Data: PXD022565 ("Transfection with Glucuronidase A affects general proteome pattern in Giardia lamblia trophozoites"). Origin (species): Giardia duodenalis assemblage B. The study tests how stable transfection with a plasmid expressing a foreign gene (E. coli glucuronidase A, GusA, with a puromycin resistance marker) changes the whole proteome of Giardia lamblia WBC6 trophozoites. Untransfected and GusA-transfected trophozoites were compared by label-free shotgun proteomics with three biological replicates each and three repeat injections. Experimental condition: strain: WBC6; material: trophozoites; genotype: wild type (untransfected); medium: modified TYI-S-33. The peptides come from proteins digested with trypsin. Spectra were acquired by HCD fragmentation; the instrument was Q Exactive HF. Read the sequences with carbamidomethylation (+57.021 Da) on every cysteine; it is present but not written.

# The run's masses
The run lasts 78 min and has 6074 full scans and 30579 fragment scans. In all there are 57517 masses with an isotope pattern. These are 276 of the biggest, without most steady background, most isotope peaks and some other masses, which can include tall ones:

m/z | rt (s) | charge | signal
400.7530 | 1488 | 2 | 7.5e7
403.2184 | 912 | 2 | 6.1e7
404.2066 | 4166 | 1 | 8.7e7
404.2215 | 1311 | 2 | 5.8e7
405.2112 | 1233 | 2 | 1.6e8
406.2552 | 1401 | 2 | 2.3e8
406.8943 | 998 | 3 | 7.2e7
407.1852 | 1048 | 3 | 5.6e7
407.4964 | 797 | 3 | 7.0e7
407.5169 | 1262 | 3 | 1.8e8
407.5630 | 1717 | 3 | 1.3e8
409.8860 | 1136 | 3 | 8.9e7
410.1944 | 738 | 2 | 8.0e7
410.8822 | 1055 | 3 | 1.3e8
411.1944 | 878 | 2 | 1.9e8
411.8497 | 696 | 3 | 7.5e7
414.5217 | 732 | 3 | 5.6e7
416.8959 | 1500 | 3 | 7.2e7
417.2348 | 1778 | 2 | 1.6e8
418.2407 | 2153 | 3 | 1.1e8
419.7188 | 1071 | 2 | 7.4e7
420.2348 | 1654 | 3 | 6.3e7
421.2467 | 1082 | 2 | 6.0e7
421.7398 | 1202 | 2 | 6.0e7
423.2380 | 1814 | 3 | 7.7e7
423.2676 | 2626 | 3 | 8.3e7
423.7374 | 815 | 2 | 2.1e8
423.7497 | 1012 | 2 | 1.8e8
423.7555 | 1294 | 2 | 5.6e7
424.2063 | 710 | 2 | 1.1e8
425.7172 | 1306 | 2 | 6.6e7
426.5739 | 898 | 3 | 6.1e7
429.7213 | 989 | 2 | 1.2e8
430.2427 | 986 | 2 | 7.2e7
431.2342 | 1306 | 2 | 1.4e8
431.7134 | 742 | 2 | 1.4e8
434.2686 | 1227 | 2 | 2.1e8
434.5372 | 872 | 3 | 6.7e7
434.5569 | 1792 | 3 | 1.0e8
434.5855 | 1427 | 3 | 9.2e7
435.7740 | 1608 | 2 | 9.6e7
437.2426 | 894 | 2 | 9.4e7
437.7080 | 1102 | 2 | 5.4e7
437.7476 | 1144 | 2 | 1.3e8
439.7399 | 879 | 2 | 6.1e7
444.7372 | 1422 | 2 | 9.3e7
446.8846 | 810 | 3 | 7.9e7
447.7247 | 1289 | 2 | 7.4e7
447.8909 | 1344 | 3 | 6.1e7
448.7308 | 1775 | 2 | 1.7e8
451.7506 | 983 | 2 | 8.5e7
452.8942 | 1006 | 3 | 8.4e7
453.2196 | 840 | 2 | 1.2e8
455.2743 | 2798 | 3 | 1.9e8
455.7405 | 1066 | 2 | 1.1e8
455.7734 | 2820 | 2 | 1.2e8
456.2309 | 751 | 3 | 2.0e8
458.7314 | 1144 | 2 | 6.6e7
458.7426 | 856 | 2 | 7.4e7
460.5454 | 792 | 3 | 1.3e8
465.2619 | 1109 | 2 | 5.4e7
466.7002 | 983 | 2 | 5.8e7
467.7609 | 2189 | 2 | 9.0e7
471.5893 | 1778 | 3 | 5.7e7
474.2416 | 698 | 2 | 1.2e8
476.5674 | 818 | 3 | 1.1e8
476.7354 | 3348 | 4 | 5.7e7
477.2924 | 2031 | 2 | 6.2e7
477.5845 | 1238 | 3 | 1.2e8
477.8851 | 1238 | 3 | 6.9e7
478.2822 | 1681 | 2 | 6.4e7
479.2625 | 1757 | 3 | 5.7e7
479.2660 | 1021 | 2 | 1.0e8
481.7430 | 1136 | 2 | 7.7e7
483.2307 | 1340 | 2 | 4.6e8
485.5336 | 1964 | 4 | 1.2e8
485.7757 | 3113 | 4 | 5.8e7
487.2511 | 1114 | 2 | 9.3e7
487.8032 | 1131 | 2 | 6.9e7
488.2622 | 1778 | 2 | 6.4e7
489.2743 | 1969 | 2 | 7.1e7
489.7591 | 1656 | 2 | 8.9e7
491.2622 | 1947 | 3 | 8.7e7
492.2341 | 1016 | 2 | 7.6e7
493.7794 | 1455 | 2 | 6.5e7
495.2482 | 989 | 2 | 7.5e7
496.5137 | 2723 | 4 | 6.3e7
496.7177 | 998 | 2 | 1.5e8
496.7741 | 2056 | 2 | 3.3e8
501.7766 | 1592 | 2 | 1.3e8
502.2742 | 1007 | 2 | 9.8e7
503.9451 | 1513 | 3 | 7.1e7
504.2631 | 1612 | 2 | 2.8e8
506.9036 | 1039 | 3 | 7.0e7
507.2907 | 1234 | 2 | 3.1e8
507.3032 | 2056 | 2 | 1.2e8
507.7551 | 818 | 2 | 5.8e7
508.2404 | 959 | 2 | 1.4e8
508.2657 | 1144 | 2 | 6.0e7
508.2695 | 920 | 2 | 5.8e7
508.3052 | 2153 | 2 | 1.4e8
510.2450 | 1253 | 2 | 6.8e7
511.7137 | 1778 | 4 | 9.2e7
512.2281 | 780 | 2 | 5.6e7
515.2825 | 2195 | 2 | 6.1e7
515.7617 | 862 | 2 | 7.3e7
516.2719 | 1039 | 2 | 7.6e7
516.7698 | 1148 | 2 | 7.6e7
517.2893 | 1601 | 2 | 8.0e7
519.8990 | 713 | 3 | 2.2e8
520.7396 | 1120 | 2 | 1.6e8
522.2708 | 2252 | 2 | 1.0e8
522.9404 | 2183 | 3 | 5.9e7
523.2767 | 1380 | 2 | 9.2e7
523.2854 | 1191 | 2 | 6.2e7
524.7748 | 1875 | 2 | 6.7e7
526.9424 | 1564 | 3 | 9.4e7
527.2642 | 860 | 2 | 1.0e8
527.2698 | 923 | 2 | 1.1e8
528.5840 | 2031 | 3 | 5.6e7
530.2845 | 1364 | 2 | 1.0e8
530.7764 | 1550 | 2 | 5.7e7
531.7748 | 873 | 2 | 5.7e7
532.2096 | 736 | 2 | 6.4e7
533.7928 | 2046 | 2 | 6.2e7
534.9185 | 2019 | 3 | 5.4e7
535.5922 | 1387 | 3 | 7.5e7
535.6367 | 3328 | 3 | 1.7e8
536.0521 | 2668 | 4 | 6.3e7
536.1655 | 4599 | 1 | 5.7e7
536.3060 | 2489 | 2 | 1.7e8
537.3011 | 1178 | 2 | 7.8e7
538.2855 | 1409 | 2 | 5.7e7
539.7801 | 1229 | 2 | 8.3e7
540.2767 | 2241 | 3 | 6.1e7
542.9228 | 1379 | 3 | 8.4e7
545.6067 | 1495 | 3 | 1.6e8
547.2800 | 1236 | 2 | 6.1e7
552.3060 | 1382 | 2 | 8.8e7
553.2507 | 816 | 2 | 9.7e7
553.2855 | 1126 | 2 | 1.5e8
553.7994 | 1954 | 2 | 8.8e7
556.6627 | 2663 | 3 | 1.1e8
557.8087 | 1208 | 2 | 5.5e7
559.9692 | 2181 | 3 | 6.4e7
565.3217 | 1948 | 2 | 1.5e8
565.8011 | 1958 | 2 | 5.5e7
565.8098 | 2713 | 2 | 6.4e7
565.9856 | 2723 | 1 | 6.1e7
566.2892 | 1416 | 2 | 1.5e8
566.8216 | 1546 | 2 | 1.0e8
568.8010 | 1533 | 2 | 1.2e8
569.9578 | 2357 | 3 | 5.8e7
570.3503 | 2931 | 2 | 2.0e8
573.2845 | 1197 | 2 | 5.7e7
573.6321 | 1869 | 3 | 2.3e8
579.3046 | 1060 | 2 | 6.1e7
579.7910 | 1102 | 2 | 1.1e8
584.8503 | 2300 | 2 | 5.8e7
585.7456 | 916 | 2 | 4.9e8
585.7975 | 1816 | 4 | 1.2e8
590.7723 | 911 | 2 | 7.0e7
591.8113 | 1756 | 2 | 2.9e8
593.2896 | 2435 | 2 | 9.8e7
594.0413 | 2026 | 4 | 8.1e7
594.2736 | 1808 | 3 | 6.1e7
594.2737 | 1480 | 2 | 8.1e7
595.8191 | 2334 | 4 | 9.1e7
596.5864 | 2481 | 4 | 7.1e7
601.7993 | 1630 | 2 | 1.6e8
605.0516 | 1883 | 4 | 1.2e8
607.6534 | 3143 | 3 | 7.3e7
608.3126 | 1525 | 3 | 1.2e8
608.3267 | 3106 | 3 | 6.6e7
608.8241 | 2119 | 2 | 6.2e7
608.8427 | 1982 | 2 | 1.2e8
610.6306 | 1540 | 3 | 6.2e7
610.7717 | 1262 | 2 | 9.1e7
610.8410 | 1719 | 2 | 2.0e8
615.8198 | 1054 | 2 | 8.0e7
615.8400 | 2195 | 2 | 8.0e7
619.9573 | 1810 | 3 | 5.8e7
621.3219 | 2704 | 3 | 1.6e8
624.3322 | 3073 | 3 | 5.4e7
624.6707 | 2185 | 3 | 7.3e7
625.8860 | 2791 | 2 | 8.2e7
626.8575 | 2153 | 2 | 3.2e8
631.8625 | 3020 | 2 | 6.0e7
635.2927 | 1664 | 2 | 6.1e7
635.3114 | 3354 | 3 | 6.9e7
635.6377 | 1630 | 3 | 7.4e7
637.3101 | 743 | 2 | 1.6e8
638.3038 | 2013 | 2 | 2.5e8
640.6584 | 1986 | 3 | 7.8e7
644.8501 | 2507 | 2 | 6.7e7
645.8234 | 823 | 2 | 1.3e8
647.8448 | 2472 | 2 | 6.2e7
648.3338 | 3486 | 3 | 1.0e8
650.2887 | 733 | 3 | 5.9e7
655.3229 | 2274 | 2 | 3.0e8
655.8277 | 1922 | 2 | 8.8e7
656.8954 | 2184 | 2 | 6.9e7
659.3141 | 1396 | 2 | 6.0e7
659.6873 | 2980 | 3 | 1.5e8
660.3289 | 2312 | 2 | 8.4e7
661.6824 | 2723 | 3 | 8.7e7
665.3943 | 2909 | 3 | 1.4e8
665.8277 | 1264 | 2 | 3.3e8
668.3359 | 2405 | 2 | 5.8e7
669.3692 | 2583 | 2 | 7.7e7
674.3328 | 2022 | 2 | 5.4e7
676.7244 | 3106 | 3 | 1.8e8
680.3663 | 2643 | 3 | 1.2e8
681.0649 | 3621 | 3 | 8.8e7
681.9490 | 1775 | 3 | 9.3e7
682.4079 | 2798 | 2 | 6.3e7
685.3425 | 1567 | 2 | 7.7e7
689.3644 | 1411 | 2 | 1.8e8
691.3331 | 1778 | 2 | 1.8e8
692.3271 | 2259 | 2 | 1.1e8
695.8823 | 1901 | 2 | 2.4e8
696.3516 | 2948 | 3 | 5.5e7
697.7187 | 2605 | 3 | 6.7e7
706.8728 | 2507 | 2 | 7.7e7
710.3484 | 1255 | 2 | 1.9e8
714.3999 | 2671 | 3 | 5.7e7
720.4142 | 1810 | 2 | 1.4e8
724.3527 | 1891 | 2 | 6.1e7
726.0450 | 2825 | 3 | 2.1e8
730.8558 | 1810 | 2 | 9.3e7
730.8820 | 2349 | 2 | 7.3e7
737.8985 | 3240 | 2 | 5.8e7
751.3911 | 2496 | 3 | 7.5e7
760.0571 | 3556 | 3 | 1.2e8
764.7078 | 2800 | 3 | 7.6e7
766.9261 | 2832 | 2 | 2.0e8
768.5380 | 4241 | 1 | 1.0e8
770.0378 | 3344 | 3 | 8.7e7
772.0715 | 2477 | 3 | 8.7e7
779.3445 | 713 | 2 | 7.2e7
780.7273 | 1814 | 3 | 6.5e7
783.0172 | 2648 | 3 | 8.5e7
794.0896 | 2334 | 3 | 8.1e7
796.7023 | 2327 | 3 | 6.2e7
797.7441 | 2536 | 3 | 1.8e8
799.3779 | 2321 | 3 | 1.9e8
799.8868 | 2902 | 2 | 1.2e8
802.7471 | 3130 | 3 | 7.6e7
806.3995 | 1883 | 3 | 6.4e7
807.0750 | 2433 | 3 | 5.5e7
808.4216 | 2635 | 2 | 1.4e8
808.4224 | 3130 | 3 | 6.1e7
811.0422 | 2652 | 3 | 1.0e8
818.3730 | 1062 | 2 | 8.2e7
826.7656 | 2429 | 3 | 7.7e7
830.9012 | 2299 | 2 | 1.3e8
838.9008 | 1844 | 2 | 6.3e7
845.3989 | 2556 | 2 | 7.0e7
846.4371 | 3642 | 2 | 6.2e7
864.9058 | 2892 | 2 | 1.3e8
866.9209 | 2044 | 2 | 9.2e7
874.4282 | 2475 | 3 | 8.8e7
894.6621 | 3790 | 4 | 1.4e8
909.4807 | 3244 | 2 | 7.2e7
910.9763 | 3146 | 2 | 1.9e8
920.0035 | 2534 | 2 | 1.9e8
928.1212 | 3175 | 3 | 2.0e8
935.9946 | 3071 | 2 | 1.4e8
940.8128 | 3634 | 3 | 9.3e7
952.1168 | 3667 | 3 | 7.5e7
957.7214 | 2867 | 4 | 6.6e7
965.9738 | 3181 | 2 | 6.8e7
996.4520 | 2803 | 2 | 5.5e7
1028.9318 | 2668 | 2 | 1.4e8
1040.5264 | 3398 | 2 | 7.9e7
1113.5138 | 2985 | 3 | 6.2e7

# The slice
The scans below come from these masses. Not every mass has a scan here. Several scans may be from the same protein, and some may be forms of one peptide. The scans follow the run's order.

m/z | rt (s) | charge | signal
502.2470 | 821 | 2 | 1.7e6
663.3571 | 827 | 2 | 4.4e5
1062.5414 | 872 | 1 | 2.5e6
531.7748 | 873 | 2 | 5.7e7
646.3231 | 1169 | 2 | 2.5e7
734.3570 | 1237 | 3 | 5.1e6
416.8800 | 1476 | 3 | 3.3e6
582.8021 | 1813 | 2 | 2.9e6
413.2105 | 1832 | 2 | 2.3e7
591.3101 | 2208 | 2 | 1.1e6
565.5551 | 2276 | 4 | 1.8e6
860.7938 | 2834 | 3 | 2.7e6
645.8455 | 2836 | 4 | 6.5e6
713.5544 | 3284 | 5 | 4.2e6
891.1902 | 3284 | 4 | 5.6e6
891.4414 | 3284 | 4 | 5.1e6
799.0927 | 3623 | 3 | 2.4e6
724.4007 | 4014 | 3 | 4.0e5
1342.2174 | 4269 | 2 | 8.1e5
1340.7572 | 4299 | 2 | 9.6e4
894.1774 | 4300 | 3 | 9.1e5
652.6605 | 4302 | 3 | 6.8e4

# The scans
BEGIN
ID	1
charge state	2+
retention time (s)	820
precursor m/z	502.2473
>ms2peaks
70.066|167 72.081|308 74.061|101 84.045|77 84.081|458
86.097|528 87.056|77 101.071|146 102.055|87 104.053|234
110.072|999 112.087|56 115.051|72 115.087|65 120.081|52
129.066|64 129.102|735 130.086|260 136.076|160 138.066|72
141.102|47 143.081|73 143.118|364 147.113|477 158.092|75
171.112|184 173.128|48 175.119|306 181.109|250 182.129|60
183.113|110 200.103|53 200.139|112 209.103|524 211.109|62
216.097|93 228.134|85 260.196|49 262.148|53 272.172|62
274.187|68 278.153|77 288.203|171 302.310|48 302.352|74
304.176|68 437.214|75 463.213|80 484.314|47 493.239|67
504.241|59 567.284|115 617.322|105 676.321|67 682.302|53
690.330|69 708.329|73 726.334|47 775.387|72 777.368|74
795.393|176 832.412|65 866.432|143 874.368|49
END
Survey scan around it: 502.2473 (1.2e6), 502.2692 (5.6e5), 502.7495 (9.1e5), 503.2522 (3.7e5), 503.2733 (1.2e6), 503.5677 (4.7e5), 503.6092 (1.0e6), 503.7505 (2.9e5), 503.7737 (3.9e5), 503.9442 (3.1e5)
Peak annotations: {"74.061": "imm. T", "84.081": "imm. K-NH3", "86.097": "imm. L/I", "104.053": "imm. M", "110.072": "imm. H", "129.102": "y1-H2O", "130.086": "y1-NH3", "147.113": "y1", "181.109": "a2", "209.103": "b2", "278.153": "y2", "304.176": "b3-H2O", "437.214": "b4", "493.239": "parent-H2O²⁺", "567.284": "y5", "682.302": "y6", "708.329": "b7-H2O", "726.334": "b7", "777.368": "y7-H2O", "795.393": "y7", "866.432": "y8"}
Potential peptides:
* HAIDTSTMK, probability 99%

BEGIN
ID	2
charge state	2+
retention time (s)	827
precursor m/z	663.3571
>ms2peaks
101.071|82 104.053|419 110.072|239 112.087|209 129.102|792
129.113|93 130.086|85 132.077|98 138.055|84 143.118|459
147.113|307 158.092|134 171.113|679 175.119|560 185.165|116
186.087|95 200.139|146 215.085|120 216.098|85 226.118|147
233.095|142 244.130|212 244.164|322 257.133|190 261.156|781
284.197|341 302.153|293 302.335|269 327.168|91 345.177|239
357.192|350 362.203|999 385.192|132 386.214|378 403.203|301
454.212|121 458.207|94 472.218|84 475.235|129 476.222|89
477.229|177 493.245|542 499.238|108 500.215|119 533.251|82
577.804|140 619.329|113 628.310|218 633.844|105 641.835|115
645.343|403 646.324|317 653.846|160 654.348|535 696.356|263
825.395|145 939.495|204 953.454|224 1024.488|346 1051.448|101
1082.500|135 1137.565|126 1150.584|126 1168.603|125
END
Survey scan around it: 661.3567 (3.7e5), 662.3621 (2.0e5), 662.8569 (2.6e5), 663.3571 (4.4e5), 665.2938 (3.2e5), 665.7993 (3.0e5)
Peak annotations: {"101.071": "imm. Q", "112.087": "imm. R-NH3", "129.113": "imm. R", "143.118": "a2", "158.092": "y1-NH3", "171.113": "b2", "175.119": "y1", "284.197": "b3", "357.192": "y6²⁺", "386.214": "y3", "477.229": "y8-NH3²⁺", "577.804": "y10²⁺", "653.846": "parent-H2O²⁺", "654.348": "parent-NH3²⁺", "696.356": "y6-NH3", "825.395": "y7-NH3", "939.495": "b9", "953.454": "y8-NH3", "1024.488": "y9-NH3", "1137.565": "y10-NH3", "1150.584": "b11"}
Potential peptides:
* AVIAQEGNRPNR via the M+1 peak, probability 75%
Protein: DNA-directed RNA polymerase subunit beta (QR46_2996, A0A132NSB9), if the peptide is right

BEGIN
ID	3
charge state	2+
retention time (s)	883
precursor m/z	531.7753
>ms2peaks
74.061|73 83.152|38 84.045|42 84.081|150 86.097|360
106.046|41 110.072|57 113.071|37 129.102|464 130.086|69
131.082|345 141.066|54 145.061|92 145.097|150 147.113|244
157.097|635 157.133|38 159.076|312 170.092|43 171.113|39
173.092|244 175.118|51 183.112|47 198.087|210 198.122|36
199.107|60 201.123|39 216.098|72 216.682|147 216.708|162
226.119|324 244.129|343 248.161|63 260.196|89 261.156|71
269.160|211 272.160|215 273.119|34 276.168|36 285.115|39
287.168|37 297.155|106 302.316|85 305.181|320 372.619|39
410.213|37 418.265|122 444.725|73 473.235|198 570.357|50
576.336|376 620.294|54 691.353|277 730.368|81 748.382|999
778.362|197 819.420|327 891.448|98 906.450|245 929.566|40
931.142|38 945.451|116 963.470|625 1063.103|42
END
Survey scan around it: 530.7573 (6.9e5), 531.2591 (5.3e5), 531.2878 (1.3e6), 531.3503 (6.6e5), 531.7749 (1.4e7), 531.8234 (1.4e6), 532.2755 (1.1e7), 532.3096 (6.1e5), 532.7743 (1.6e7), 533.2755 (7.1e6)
Peak annotations: {"74.061": "imm. T", "84.081": "imm. K-NH3", "86.097": "imm. L/I", "129.102": "a2", "130.086": "y1-NH3", "131.082": "internal SA-CO", "141.066": "internal SA-H2O", "145.061": "internal GS", "147.113": "y1", "157.097": "b2", "159.076": "internal SA", "171.113": "internal LG", "198.087": "internal GSA-H2O", "216.098": "internal GSA", "226.119": "b3-H2O", "244.129": "b3", "248.161": "y2", "272.160": "internal GTL", "273.119": "internal GSAG", "287.168": "y3-H2O", "297.155": "b4-H2O", "305.181": "y3", "410.213": "y9²⁺", "418.265": "y4", "444.725": "y10-H2O²⁺", "473.235": "y11-H2O²⁺", "576.336": "y6", "691.353": "y7", "730.368": "y8-H2O", "748.382": "y8", "819.420": "y9", "906.450": "y10", "945.451": "y11-H2O", "963.470": "y11"}
Potential peptides:
* VGSAGDGTLGTK, probability 99%

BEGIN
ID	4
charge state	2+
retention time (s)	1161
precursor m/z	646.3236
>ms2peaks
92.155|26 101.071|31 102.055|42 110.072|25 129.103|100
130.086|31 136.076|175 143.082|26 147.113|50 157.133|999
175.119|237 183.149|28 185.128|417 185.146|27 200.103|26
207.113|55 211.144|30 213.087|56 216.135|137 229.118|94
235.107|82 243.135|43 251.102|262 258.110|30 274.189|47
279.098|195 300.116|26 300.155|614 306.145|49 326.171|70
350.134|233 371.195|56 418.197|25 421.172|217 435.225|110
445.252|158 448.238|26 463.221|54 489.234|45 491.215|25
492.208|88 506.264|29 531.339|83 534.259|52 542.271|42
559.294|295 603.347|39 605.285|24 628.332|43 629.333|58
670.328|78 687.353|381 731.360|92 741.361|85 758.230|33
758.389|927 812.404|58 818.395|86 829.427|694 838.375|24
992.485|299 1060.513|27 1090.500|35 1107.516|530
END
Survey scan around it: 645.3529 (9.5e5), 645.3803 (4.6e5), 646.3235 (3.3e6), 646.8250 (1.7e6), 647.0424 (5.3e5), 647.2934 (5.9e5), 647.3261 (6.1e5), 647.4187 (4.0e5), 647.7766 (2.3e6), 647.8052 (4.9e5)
Peak annotations: {"101.071": "imm. Q", "136.076": "imm. Y", "143.082": "internal AA", "157.133": "a2", "175.119": "y1", "185.128": "b2", "200.103": "internal AQ", "207.113": "internal YA-CO", "229.118": "internal ID", "235.107": "internal YA", "251.102": "internal DY-CO", "274.189": "y2", "279.098": "internal DY", "300.155": "b3", "306.145": "internal YAA", "350.134": "internal DYA", "421.172": "internal DYAA", "435.225": "a4", "445.252": "y4", "463.221": "b4", "506.264": "a5", "534.259": "b5", "542.271": "y5-NH3", "559.294": "y5", "670.328": "y6-NH3", "687.353": "y6", "741.361": "y7-NH3", "758.389": "y7", "812.404": "y8-NH3", "829.427": "y8", "992.485": "y9", "1090.500": "y10-NH3", "1107.516": "y10"}
Potential peptides:
* AIDYAAQNGNVR, probability 99%

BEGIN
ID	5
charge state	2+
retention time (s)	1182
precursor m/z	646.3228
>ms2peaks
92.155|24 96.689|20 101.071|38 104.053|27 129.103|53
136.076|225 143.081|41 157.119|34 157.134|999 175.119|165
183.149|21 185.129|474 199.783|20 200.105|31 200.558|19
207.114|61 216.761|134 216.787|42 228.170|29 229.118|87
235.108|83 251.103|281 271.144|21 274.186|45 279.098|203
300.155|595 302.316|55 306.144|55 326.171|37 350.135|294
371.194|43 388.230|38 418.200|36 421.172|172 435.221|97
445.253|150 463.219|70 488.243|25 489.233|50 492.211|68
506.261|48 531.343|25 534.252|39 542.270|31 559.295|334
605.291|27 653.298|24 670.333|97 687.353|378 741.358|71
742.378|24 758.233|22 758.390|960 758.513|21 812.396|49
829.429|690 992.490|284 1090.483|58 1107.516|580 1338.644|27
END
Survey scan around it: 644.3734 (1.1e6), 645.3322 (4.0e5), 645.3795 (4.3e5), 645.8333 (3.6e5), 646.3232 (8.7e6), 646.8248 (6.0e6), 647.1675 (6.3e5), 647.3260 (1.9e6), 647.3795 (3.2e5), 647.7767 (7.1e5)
The same precursor as scan 4 and at about the same time. Shared peaks include that scan's y2, y4, y5, y6, y7, y8, y9 and y10.
Peak annotations: {"101.071": "imm. Q", "136.076": "imm. Y", "143.081": "internal AA", "157.134": "a2", "175.119": "y1", "185.129": "b2", "200.105": "internal AQ", "207.114": "internal YA-CO", "229.118": "internal ID", "235.108": "internal YA", "251.103": "internal DY-CO", "274.186": "y2", "279.098": "internal DY", "300.155": "b3", "306.144": "internal YAA", "350.135": "internal DYA", "388.230": "y3", "421.172": "internal DYAA", "435.221": "a4", "445.253": "y4", "463.219": "b4", "506.261": "a5", "534.252": "b5", "542.270": "y5-NH3", "559.295": "y5", "605.291": "b6", "670.333": "y6-NH3", "687.353": "y6", "741.358": "y7-NH3", "758.390": "y7", "812.396": "y8-NH3", "829.429": "y8", "992.490": "y9", "1090.483": "y10-NH3", "1107.516": "y10"}
Potential peptides:
* AIDYAAQNGNVR, probability 99%

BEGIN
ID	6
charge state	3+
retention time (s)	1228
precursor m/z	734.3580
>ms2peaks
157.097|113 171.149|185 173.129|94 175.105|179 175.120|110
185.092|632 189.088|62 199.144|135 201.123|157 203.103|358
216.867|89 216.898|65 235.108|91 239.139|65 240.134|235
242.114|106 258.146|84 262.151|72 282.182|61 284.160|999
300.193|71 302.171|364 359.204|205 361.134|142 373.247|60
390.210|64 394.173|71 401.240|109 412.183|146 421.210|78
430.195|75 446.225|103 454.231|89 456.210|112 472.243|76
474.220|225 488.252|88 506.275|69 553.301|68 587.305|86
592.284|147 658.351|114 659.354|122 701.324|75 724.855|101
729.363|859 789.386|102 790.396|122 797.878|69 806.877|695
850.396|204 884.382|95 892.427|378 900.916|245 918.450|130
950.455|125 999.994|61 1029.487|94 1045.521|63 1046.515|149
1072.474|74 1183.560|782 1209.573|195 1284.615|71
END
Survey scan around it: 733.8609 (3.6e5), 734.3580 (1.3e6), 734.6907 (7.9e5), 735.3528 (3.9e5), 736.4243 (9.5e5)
Peak annotations: {"171.149": "internal VV-CO", "173.129": "internal TV-CO", "175.120": "y1", "185.092": "b2-H2O", "189.088": "internal TS", "199.144": "internal VV", "201.123": "internal TV", "203.103": "b2", "242.114": "internal SPG", "282.182": "internal TVV-H2O", "284.160": "b3-H2O", "300.193": "internal TVV", "302.171": "b3", "373.247": "a4", "390.210": "y4", "401.240": "b4", "430.195": "internal PGSST", "592.284": "y11²⁺", "729.363": "y7", "797.878": "y16-H2O²⁺", "806.877": "y16²⁺", "850.396": "y17²⁺", "892.427": "y8", "900.916": "y18²⁺", "950.455": "y19²⁺", "999.994": "y20²⁺", "1029.487": "y9", "1183.560": "y11", "1284.615": "y12"}
Potential peptides:
* TTVVTSPGSSTPGHYPQNGSAR, probability 99%

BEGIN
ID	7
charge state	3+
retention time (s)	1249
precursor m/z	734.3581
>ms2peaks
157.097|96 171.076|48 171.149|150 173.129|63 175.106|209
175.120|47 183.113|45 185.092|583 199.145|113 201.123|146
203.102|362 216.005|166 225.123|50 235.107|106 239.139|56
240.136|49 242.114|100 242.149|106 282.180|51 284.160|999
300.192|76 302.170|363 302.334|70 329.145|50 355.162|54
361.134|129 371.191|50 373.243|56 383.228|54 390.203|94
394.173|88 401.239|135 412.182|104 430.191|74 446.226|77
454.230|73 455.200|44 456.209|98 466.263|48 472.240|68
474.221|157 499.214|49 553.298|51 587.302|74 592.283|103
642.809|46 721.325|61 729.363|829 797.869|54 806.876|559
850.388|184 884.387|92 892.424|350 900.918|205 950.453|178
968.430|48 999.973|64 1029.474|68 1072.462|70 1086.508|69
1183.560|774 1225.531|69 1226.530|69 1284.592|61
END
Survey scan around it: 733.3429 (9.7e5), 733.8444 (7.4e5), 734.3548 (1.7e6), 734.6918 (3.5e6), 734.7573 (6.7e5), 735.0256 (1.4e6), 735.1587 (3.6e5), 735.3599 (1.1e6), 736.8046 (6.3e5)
Same precursor as scan 6 and at about the same time. Shared peaks include scan 6's y11, y11²⁺, y12, y16²⁺, y17²⁺, y18²⁺, y19²⁺ and y20²⁺.
Peak annotations: {"171.149": "internal VV-CO", "173.129": "internal TV-CO", "175.106": "a2", "175.120": "y1", "183.113": "internal TV-H2O", "185.092": "b2-H2O", "199.145": "internal VV", "201.123": "internal TV", "203.102": "b2", "242.114": "internal SPG", "282.180": "internal TVV-H2O", "284.160": "b3-H2O", "300.192": "internal TVV", "302.170": "b3", "329.145": "internal SPGS", "373.243": "a4", "383.228": "b4-H2O", "401.239": "b4", "430.191": "internal PGSST", "455.200": "internal PGHY", "592.283": "y11²⁺", "642.809": "y12²⁺", "721.325": "y14-NH3²⁺", "729.363": "y7", "797.869": "y16-H2O²⁺", "806.876": "y16²⁺", "850.388": "y17²⁺", "892.424": "y8", "900.918": "y18²⁺", "950.453": "y19²⁺", "999.973": "y20²⁺", "1029.474": "y9", "1086.508": "y10", "1183.560": "y11", "1284.592": "y12"}
Potential peptides:
* TTVVTSPGSSTPGHYPQNGSAR, probability 99%

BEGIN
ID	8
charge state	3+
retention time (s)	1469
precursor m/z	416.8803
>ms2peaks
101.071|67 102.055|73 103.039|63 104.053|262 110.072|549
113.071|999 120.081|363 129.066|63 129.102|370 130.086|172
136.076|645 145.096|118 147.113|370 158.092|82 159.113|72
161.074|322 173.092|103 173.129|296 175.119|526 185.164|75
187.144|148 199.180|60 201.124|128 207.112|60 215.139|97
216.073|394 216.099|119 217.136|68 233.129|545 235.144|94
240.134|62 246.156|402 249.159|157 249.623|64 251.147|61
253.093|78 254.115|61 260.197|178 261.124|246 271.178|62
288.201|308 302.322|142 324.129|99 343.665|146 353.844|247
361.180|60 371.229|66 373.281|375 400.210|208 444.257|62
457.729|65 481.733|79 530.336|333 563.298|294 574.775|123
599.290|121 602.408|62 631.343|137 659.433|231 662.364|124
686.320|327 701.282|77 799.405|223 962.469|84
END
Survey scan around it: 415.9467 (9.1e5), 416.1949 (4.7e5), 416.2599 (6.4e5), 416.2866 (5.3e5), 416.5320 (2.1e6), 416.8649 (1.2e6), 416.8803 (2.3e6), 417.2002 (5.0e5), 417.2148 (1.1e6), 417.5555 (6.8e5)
Peak annotations: {"104.053": "imm. M", "110.072": "imm. H", "136.076": "imm. Y", "158.092": "y1-NH3", "175.119": "y1", "235.144": "a2", "324.129": "internal ADH", "400.210": "y7²⁺", "457.729": "y8²⁺", "563.298": "y5", "574.775": "y10²⁺", "662.364": "y6"}
Potential peptides:
* VYADHVSMIGR via the M+1 peak, probability 85%

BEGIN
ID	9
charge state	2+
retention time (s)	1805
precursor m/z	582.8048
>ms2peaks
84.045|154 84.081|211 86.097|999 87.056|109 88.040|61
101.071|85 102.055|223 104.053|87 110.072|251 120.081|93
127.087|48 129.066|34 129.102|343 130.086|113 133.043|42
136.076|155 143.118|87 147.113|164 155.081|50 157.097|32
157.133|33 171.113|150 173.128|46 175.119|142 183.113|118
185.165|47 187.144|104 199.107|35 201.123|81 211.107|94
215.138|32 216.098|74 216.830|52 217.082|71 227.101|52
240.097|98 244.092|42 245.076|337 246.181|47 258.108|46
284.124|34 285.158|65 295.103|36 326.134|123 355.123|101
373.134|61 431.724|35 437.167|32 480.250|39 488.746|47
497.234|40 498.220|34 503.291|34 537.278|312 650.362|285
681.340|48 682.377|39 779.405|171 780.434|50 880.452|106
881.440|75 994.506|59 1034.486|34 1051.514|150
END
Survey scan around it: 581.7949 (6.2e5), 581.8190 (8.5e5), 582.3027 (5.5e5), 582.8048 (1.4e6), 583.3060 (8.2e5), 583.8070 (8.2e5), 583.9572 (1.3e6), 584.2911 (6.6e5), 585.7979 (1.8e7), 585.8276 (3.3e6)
Peak annotations: {"84.045": "imm. E-H2O", "86.097": "imm. L/I", "87.056": "imm. N", "102.055": "imm. E", "120.081": "imm. F", "143.118": "a2", "171.113": "b2", "175.119": "y1", "216.098": "internal NT", "285.158": "b3", "431.724": "y8-H2O²⁺", "488.746": "y9-H2O²⁺", "497.234": "b5-H2O", "498.220": "b5-NH3", "537.278": "y5", "650.362": "y6", "779.405": "y7", "880.452": "y8", "1034.486": "y10-NH3", "1051.514": "y10"}
Potential peptides:
* IGNTELGSAFR, probability 99%

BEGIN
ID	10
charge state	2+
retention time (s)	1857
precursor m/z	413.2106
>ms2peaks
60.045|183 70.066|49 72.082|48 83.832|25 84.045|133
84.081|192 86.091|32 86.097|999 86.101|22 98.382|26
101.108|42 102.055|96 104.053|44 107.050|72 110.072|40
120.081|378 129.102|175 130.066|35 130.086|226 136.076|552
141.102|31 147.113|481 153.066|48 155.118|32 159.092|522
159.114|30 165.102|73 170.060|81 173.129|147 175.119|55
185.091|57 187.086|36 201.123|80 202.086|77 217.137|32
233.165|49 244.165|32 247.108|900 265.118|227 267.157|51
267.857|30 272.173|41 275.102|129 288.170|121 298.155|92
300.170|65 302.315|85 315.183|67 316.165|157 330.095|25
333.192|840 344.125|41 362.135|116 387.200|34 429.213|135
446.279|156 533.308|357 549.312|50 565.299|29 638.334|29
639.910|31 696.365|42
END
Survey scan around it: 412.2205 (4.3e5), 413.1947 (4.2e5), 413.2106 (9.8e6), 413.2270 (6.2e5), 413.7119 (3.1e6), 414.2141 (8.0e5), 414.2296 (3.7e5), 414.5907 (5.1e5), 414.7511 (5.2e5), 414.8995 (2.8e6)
Peak annotations: {"60.045": "imm. S", "84.045": "imm. E-H2O", "86.097": "imm. L/I", "102.055": "a1", "136.076": "imm. Y", "173.129": "internal SL-CO", "175.119": "y1", "201.123": "internal SL", "265.118": "a2", "267.157": "y5²⁺", "275.102": "b2-H2O", "315.183": "y3-H2O", "316.165": "y3-NH3", "333.192": "y3", "362.135": "b3-H2O", "446.279": "y4", "533.308": "y5", "696.365": "y6"}
Potential peptides:
* EYSLASR, probability 80%

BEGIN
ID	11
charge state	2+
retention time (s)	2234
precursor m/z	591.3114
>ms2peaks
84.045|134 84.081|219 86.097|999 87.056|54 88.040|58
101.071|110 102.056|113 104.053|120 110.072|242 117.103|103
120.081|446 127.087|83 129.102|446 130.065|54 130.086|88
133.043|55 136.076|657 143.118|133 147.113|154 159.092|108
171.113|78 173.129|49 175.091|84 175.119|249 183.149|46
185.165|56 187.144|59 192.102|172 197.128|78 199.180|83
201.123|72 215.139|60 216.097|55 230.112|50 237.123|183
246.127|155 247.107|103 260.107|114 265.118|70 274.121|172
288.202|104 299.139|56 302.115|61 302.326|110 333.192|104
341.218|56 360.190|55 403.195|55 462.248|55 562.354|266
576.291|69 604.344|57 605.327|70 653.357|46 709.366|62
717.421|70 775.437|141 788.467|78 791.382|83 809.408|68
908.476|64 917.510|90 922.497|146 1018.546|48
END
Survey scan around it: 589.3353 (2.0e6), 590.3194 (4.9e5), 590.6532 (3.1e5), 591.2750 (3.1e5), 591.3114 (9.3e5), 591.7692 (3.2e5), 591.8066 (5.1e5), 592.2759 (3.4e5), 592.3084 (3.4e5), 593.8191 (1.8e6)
Peak annotations: {"84.045": "imm. E-H2O", "84.081": "imm. K-NH3", "86.097": "imm. L/I", "102.056": "imm. E", "129.102": "y1-H2O", "130.086": "y1-NH3", "136.076": "imm. Y", "147.113": "y1", "159.092": "imm. W", "237.123": "a2", "247.107": "b2-H2O", "265.118": "b2", "333.192": "y2", "604.344": "y5", "788.467": "y7", "917.510": "y8"}
Potential peptides:
* YTEALATVWK, probability 99%

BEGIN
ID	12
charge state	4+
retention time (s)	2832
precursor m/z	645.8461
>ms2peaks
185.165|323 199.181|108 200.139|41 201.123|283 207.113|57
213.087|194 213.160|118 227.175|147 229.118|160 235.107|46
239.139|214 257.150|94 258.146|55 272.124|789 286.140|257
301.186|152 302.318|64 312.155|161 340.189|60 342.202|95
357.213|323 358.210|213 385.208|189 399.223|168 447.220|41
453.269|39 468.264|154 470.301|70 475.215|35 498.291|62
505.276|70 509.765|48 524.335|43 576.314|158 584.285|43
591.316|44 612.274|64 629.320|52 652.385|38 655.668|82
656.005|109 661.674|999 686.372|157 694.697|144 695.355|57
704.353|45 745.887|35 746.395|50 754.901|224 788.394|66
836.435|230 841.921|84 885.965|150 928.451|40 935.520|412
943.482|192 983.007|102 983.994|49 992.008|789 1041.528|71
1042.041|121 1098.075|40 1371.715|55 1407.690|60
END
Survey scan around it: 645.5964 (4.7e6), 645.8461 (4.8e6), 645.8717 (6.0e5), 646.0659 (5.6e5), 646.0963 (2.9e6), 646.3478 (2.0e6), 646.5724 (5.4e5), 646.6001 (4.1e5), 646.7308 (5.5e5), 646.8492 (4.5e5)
Peak annotations: {"185.165": "internal IV-CO", "199.181": "internal II-CO", "201.123": "internal TV", "213.087": "internal PD", "213.160": "internal IV", "227.175": "internal II", "229.118": "internal DI", "272.124": "b3", "286.140": "internal GDI", "301.186": "y3", "312.155": "internal VPD", "342.202": "internal DII", "357.213": "a4", "358.210": "y4", "385.208": "b4", "399.223": "internal GDII", "470.301": "a5", "475.215": "internal PDVY", "498.291": "b5", "505.276": "y5", "576.314": "y6", "612.274": "internal PDVYH", "629.320": "y17³⁺", "661.674": "y18³⁺", "686.372": "y13²⁺", "694.697": "y19³⁺", "746.395": "y14-NH3²⁺", "754.901": "y14²⁺", "788.394": "y8", "836.435": "y15²⁺", "885.965": "y16²⁺", "943.482": "y17²⁺", "983.007": "y18-H2O²⁺", "992.008": "y18²⁺", "1098.075": "y20²⁺"}
Potential peptides:
* VGDIIVPDVYHTVLRNPDAFGPGK via the M+1 peak, probability 99%

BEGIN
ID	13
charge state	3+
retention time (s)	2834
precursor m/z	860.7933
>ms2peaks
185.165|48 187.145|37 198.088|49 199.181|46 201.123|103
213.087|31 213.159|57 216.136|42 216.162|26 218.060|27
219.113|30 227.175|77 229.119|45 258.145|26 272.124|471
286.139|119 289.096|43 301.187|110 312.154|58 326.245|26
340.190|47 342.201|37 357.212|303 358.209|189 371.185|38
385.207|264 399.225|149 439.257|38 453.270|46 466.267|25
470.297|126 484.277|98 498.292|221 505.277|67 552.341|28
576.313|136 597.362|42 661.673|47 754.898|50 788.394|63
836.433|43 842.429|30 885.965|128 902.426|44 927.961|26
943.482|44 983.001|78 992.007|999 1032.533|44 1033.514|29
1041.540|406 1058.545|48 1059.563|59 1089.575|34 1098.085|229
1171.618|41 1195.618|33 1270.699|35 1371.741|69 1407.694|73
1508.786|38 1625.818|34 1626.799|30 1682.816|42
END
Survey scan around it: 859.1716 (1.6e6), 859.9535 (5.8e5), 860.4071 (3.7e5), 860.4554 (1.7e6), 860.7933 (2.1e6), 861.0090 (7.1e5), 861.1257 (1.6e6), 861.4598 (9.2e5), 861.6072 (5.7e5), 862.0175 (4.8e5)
Peak annotations: {"185.165": "internal IV-CO", "199.181": "internal II-CO", "201.123": "internal TV", "213.087": "internal PD", "213.159": "internal IV", "219.113": "internal AF", "227.175": "internal II", "229.119": "internal DI", "272.124": "b3", "286.139": "internal GDI", "301.187": "y3", "312.154": "internal VPD", "326.245": "internal IIV", "342.201": "internal DII", "357.212": "a4", "358.209": "y4", "385.207": "b4", "399.225": "internal GDII", "470.297": "a5", "498.292": "b5", "505.277": "y5", "576.313": "y6", "597.362": "b6", "754.898": "y14²⁺", "788.394": "y8", "836.433": "y15²⁺", "885.965": "y16²⁺", "902.426": "y9", "943.482": "y17²⁺", "983.001": "y18-H2O²⁺", "992.007": "y18²⁺", "1032.533": "y19-H2O²⁺", "1041.540": "y19²⁺", "1058.545": "y10", "1089.575": "y20-NH3²⁺", "1098.085": "y20²⁺", "1171.618": "y11", "1270.699": "y12", "1371.741": "y13", "1508.786": "y14"}
Potential peptides:
* VGDIIVPDVYHTVLRNPDAFGPGK via the M+1 peak, probability 99%

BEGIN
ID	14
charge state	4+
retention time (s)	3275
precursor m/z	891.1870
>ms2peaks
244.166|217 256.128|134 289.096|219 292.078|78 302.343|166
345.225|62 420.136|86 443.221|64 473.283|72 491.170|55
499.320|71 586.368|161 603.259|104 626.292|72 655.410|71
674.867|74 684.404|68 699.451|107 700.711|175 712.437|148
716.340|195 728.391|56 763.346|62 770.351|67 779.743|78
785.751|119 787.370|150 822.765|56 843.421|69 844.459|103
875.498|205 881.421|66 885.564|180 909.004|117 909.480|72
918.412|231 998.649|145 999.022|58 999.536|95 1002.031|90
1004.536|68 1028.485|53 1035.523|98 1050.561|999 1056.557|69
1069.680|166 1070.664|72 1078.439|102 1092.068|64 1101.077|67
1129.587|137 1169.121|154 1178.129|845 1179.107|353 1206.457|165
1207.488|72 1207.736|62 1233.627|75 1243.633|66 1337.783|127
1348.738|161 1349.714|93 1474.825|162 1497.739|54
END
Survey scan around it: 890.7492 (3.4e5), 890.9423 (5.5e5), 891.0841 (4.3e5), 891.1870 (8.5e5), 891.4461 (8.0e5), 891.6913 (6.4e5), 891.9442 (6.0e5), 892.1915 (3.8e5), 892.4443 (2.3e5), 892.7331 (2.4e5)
Peak annotations: {"256.128": "internal PGT", "292.078": "internal MC", "345.225": "y3", "443.221": "b4", "473.283": "y4", "586.368": "y5", "603.259": "b5", "626.292": "internal PWENV", "699.451": "y6", "700.711": "y18³⁺", "716.340": "b6", "770.351": "b7-NH3", "785.751": "y21³⁺", "787.370": "b7", "844.459": "y15²⁺", "885.564": "y8", "909.004": "y16²⁺", "918.412": "b8", "998.649": "y9", "1002.031": "y17²⁺", "1050.561": "y18²⁺", "1069.680": "y10", "1078.439": "b9", "1092.068": "y19-H2O²⁺", "1101.077": "y19²⁺", "1129.587": "y20²⁺", "1169.121": "y21-H2O²⁺", "1178.129": "y21²⁺", "1207.488": "b10", "1233.627": "y22-H2O²⁺", "1337.783": "y12", "1474.825": "y13"}
Potential peptides:
* ANKECIAMCQ[Deamidated]PGTPWENVHMHALSVILQGLR, probability 60%
* ANKECIAMCQPGTPWENVHMHALSVILQGLR via the M+1 peak, probability 30%
The extra dalton could be deamidation or an isotope peak.

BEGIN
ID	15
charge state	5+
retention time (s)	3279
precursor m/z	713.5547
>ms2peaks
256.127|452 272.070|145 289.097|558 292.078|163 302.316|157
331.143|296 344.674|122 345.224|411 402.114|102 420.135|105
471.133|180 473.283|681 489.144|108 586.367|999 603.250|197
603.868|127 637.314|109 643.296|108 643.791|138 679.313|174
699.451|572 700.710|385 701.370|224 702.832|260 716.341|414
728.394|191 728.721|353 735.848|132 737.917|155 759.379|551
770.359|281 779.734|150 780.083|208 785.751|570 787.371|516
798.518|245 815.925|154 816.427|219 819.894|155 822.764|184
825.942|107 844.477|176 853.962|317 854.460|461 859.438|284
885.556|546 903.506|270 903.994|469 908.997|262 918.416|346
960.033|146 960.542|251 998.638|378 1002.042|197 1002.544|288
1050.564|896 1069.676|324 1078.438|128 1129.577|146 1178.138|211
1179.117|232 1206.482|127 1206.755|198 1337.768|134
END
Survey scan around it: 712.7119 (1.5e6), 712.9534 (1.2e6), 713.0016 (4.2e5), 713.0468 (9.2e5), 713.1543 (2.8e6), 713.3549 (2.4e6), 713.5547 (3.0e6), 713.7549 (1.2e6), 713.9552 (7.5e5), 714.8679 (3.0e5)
Peak annotations: {"256.127": "internal PGT", "289.097": "internal CQ", "292.078": "internal MC", "345.224": "y3", "420.135": "internal MCQ", "473.283": "y4", "586.367": "y5", "603.250": "b5", "603.868": "y11²⁺", "699.451": "y6", "700.710": "y18³⁺", "716.341": "b6", "737.917": "y13²⁺", "759.379": "a7", "770.359": "b7-NH3", "785.751": "y21³⁺", "787.371": "b7", "798.518": "y7", "844.477": "y15²⁺", "885.556": "y8", "908.997": "y16²⁺", "918.416": "b8", "998.638": "y9", "1002.042": "y17²⁺", "1002.544": "y17²⁺ iso1", "1050.564": "y18²⁺", "1069.676": "y10", "1078.438": "b9", "1129.577": "y20²⁺", "1178.138": "y21²⁺", "1337.768": "y12"}
Potential peptides:
* ANKECIAMCQPGTPWENVHMHALSVILQGLR via the M+3 peak, probability 98%

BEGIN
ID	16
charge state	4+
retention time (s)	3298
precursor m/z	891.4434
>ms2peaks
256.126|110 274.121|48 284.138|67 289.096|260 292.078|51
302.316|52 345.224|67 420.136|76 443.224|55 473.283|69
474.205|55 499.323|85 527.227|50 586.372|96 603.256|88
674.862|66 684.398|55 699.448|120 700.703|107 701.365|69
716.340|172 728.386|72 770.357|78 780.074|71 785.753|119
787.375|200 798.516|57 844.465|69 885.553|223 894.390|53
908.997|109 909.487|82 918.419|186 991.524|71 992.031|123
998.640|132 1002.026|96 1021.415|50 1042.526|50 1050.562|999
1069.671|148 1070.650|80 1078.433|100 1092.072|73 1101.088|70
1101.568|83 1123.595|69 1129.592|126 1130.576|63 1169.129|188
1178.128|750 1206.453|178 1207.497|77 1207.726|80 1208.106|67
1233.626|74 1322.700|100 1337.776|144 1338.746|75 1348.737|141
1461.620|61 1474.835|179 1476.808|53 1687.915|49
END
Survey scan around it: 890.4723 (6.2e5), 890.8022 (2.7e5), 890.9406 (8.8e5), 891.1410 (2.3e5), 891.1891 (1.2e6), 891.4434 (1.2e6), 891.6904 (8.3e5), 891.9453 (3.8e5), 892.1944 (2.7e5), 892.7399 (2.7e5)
Peak annotations: {"274.121": "internal CI", "284.138": "internal PW", "289.096": "internal CQ", "292.078": "internal MC", "345.224": "y3", "420.136": "internal MCQ", "443.224": "b4", "473.283": "y4", "474.205": "internal ECIA", "527.227": "internal PWEN", "586.372": "y5", "603.256": "b5", "699.448": "y6", "700.703": "y18³⁺", "716.340": "b6", "770.357": "b7-NH3", "785.753": "y21³⁺", "787.375": "b7", "798.516": "y7", "844.465": "y15²⁺", "885.553": "y8", "908.997": "y16²⁺", "918.419": "b8", "998.640": "y9", "1002.026": "y17²⁺", "1050.562": "y18²⁺", "1069.671": "y10", "1078.433": "b9", "1092.072": "y19-H2O²⁺", "1101.088": "y19²⁺", "1129.592": "y20²⁺", "1169.129": "y21-H2O²⁺", "1178.128": "y21²⁺", "1233.626": "y22-NH3²⁺", "1337.776": "y12", "1461.620": "b13", "1474.835": "y13", "1687.915": "y15"}
Potential peptides:
* ANKECIAMCQPGTPWENVHMHALSVILQGLR via the M+2 peak, probability 98%

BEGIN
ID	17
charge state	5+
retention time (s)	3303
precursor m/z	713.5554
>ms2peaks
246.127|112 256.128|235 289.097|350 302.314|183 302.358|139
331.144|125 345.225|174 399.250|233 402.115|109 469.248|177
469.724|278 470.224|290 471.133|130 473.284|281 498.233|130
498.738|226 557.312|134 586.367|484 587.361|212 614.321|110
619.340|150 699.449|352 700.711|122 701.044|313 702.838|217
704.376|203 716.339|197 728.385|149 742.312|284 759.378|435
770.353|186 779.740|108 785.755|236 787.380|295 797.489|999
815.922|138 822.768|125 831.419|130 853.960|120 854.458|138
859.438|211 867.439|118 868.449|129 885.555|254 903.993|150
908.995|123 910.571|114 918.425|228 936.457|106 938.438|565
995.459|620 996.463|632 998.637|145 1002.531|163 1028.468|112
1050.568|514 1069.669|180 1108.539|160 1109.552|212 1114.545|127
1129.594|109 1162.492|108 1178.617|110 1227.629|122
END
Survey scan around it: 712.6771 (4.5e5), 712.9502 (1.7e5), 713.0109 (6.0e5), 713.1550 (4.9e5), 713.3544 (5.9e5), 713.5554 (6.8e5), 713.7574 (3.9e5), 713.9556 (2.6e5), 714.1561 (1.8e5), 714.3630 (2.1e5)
Peak annotations: {"256.128": "internal PGT", "345.225": "y3", "473.284": "y4", "586.367": "y5", "699.449": "y6", "700.711": "y18³⁺", "701.044": "y18³⁺ iso1", "716.339": "b6", "759.378": "a7", "770.353": "b7-NH3", "785.755": "y21³⁺", "787.380": "b7", "885.555": "y8", "908.995": "y16²⁺", "918.425": "b8", "998.637": "y9", "1050.568": "y18²⁺", "1069.669": "y10", "1129.594": "y20²⁺"}
Potential peptides:
* ANKECIAMCQPGTPWENVHMHALSVILQGLR via the M+3 peak, probability 90%

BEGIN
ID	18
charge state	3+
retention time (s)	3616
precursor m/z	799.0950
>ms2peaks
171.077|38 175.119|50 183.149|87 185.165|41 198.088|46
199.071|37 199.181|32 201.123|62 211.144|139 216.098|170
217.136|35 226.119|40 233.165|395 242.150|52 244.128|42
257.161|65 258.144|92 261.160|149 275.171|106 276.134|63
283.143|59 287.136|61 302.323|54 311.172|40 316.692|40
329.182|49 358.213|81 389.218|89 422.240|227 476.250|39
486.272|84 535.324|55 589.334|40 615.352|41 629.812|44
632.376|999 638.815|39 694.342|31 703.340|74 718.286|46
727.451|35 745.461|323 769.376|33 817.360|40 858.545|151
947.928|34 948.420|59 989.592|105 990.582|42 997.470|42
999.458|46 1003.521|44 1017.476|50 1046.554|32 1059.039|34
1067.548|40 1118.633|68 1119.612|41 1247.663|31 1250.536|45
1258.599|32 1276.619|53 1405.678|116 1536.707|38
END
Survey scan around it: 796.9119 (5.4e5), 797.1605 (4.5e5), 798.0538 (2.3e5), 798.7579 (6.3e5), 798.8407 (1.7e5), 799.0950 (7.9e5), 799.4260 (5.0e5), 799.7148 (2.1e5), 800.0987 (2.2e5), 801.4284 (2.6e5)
Peak annotations: {"183.149": "internal LP-CO", "198.088": "internal QS-H2O", "201.123": "internal SL", "211.144": "internal LP", "216.098": "internal QS", "233.165": "a2", "242.150": "internal LQ", "244.128": "internal DK", "257.161": "y2-H2O", "258.144": "y2-NH3", "261.160": "b2", "275.171": "y2", "276.134": "internal FQ", "311.172": "internal LQS-H2O", "316.692": "y5²⁺", "329.182": "internal LQS", "358.213": "internal MLL", "389.218": "b3", "422.240": "y3", "476.250": "b4", "486.272": "internal PLFQ", "535.324": "y4", "589.334": "b5", "615.352": "y5-NH3", "629.812": "b11-H2O²⁺", "632.376": "y5", "638.815": "b11²⁺", "694.342": "b12-H2O²⁺", "703.340": "b12²⁺", "745.461": "y6", "858.545": "y7", "989.592": "y8", "1003.521": "y17²⁺", "1046.554": "b9", "1059.039": "y18-NH3²⁺", "1067.548": "y18²⁺", "1118.633": "y9", "1247.663": "y10", "1405.678": "b12", "1536.707": "b13"}
Potential peptides:
* FLQSLVDKDTEEMLLPLFQK via the M+1 peak, probability 99%

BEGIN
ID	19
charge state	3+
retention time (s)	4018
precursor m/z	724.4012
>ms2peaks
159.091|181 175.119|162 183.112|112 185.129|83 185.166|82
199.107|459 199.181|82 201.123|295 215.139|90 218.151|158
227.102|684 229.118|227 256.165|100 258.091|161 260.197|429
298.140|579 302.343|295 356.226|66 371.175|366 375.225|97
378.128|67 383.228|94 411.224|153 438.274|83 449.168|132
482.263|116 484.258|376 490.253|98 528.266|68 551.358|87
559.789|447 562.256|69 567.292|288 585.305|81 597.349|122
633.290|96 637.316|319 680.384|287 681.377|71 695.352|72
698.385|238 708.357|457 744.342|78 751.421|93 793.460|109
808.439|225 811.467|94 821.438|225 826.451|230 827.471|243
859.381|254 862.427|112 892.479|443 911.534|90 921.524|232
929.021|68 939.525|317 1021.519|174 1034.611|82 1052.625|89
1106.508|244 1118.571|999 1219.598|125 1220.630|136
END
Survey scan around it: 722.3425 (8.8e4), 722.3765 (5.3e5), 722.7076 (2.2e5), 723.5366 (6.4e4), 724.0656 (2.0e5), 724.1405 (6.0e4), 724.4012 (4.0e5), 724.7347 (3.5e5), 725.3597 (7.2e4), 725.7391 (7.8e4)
Peak annotations: {"185.129": "internal IA", "199.107": "internal PE-CO", "201.123": "internal DI-CO", "215.139": "internal LT", "227.102": "internal PE", "229.118": "internal DI", "256.165": "internal ALA", "258.091": "internal PC", "260.197": "y2", "298.140": "internal PEA", "371.175": "b3", "375.225": "y3", "378.128": "internal FDD", "411.224": "y7²⁺", "449.168": "internal AFDD", "482.263": "internal PEALA", "484.258": "b4", "490.253": "y4", "559.789": "y10²⁺", "585.305": "internal PCLLT", "597.349": "b5", "637.316": "y5", "680.384": "b6-H2O", "698.385": "b6", "708.357": "y6", "793.460": "b7-H2O", "811.467": "b7", "821.438": "y7", "892.479": "y8", "911.534": "a9", "921.524": "b9-H2O", "939.525": "b9", "1021.519": "y9", "1034.611": "b10-H2O", "1052.625": "b10", "1118.571": "y10"}
Potential peptides:
* LPCLLTIAGIPEALAFDDIK via the M+1 peak, probability 99%

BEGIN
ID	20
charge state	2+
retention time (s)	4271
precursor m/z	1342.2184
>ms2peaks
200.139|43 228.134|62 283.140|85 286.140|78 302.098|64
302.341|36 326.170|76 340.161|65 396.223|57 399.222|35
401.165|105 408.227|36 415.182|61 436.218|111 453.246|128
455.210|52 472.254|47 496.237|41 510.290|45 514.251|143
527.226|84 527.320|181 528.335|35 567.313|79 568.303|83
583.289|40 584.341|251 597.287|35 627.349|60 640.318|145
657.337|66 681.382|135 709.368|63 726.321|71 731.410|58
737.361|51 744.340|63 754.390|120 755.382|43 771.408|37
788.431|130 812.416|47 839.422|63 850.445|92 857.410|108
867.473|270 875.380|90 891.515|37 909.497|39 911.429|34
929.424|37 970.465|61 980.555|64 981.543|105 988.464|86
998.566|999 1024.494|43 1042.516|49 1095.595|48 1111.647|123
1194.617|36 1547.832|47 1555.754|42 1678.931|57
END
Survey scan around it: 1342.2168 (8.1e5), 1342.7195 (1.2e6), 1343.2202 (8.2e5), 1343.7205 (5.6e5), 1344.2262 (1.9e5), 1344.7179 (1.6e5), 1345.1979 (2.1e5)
Peak annotations: nothing assigned
Potential peptides: unassigned

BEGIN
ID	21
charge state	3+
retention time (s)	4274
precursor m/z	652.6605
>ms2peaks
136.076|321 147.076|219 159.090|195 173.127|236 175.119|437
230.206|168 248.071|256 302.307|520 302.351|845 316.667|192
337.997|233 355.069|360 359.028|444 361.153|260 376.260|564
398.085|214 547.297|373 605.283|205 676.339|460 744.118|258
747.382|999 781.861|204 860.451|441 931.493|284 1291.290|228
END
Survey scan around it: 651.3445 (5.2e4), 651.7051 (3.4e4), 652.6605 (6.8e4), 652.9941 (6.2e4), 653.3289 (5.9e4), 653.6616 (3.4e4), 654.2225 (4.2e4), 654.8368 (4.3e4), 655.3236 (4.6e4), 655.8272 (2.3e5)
Peak annotations: nothing assigned
Potential peptides: unknown

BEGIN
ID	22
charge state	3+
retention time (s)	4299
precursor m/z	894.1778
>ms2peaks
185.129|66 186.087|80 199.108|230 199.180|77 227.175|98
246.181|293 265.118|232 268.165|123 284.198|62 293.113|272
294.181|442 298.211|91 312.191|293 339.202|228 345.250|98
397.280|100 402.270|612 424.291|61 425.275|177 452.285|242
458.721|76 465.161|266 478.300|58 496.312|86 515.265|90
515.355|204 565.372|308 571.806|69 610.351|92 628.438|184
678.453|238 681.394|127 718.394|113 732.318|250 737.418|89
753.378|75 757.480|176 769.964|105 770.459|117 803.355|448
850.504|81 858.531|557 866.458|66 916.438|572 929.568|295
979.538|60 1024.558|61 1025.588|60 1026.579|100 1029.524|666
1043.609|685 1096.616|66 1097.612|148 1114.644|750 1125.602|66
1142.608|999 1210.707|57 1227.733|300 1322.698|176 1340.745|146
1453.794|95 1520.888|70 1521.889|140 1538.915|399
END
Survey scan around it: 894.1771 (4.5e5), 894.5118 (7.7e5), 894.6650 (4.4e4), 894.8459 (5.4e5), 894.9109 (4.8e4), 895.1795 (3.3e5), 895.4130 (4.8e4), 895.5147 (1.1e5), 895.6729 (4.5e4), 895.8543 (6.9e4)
Peak annotations: {"185.129": "internal LA", "186.087": "internal AN", "199.108": "internal PT", "199.180": "internal IL-CO", "227.175": "internal IL", "246.181": "y2", "265.118": "a2", "268.165": "internal PGL", "284.198": "internal LIG", "293.113": "b2", "294.181": "internal IPT-H2O", "298.211": "internal LAI", "312.191": "internal IPT", "339.202": "internal PGLA", "345.250": "y3", "402.270": "y4", "425.275": "internal LIPT", "452.285": "internal PGLAI", "465.161": "b4", "496.312": "internal PTLLA", "515.355": "y5", "565.372": "internal PGLAIL", "610.351": "internal PTLLAN", "628.438": "y6", "732.318": "b7", "757.480": "y7", "769.964": "y15²⁺", "770.459": "y15²⁺ iso1", "803.355": "b8", "858.531": "y8", "916.438": "b9", "929.568": "y9", "1026.579": "y10-NH3", "1029.524": "b10", "1043.609": "y10", "1097.612": "y11-NH3", "1114.644": "y11", "1142.608": "b11", "1210.707": "y12-NH3", "1227.733": "y12", "1322.698": "b13-H2O", "1453.794": "b14", "1521.889": "y15-NH3", "1538.915": "y15"}
Potential peptides:
* YEGDPGLAILIPTLLANATELIGVVK, probability 99%

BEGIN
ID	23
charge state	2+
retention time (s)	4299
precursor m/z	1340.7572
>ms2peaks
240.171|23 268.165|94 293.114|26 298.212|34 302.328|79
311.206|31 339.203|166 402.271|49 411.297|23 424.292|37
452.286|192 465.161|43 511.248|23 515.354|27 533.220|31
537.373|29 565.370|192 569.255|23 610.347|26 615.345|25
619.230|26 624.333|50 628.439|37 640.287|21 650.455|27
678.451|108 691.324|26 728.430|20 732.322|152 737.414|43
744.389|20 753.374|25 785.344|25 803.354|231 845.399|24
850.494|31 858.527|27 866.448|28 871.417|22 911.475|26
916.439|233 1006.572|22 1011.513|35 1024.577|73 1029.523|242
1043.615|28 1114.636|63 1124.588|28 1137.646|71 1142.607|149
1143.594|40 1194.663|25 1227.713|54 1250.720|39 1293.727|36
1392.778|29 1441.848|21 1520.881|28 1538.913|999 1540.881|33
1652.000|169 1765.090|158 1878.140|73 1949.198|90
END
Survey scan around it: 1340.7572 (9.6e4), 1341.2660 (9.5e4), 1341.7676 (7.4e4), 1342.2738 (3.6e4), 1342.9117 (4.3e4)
Same neutral mass as scan 22, in a different charge state and at about the same time. Recurring here: scan 22's y4, y5, y6, y8, y10, y11, y12 and y15.
Peak annotations: {"268.165": "internal PGL", "293.114": "b2", "298.212": "internal LAI", "339.203": "internal PGLA", "402.271": "y4", "411.297": "internal LAIL", "452.286": "internal PGLAI", "465.161": "b4", "515.354": "y5", "565.370": "internal PGLAIL", "619.230": "b6", "628.439": "y6", "732.322": "b7", "785.344": "b8-H2O", "803.354": "b8", "858.527": "y8", "916.439": "b9", "1011.513": "b10-H2O", "1029.523": "b10", "1043.615": "y10", "1114.636": "y11", "1124.588": "b11-H2O", "1142.607": "b11", "1227.713": "y12", "1250.720": "y25-NH3²⁺", "1441.848": "y14", "1538.913": "y15", "1652.000": "y16", "1765.090": "y17", "1878.140": "y18", "1949.198": "y19"}
Potential peptides:
* YEGDPGLAILIPTLLANATELIGVVK, probability 99%

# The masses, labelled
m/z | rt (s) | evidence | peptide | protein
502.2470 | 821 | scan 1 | HAIDTSTMK | -
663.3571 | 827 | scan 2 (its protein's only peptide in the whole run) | AVIAQEGNRPNR via the M+1 peak (uncertain) | DNA-directed RNA polymerase subunit beta (A0A132NSB9), if the peptide is right (rests on one peptide)
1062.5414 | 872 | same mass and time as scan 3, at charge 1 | VGSAGDGTLGTK | -
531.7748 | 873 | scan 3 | VGSAGDGTLGTK | -
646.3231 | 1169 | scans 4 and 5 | AIDYAAQNGNVR | -
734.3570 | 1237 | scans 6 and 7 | TTVVTSPGSSTPGHYPQNGSAR | -
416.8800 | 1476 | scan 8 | VYADHVSMIGR via the M+1 peak | -
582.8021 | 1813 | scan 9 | IGNTELGSAFR | -
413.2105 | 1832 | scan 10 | EYSLASR (uncertain) | -
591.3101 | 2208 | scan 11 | YTEALATVWK | -
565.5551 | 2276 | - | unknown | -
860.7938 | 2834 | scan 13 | VGDIIVPDVYHTVLRNPDAFGPGK via the M+1 peak | -
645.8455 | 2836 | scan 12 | VGDIIVPDVYHTVLRNPDAFGPGK via the M+1 peak | -
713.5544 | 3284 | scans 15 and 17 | ANKECIAMCQPGTPWENVHMHALSVILQGLR via the M+3 peak | -
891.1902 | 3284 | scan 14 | ANKECIAMCQ[Deamidated]PGTPWENVHMHALSVILQGLR (uncertain) | -
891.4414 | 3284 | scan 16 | ANKECIAMCQPGTPWENVHMHALSVILQGLR via the M+2 peak | -
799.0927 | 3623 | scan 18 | FLQSLVDKDTEEMLLPLFQK via the M+1 peak | -
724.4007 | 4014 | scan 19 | LPCLLTIAGIPEALAFDDIK via the M+1 peak | -
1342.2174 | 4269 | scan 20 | unknown | -
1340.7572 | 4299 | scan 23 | YEGDPGLAILIPTLLANATELIGVVK | -
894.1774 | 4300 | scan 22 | YEGDPGLAILIPTLLANATELIGVVK | -
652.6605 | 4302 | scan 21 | unknown | -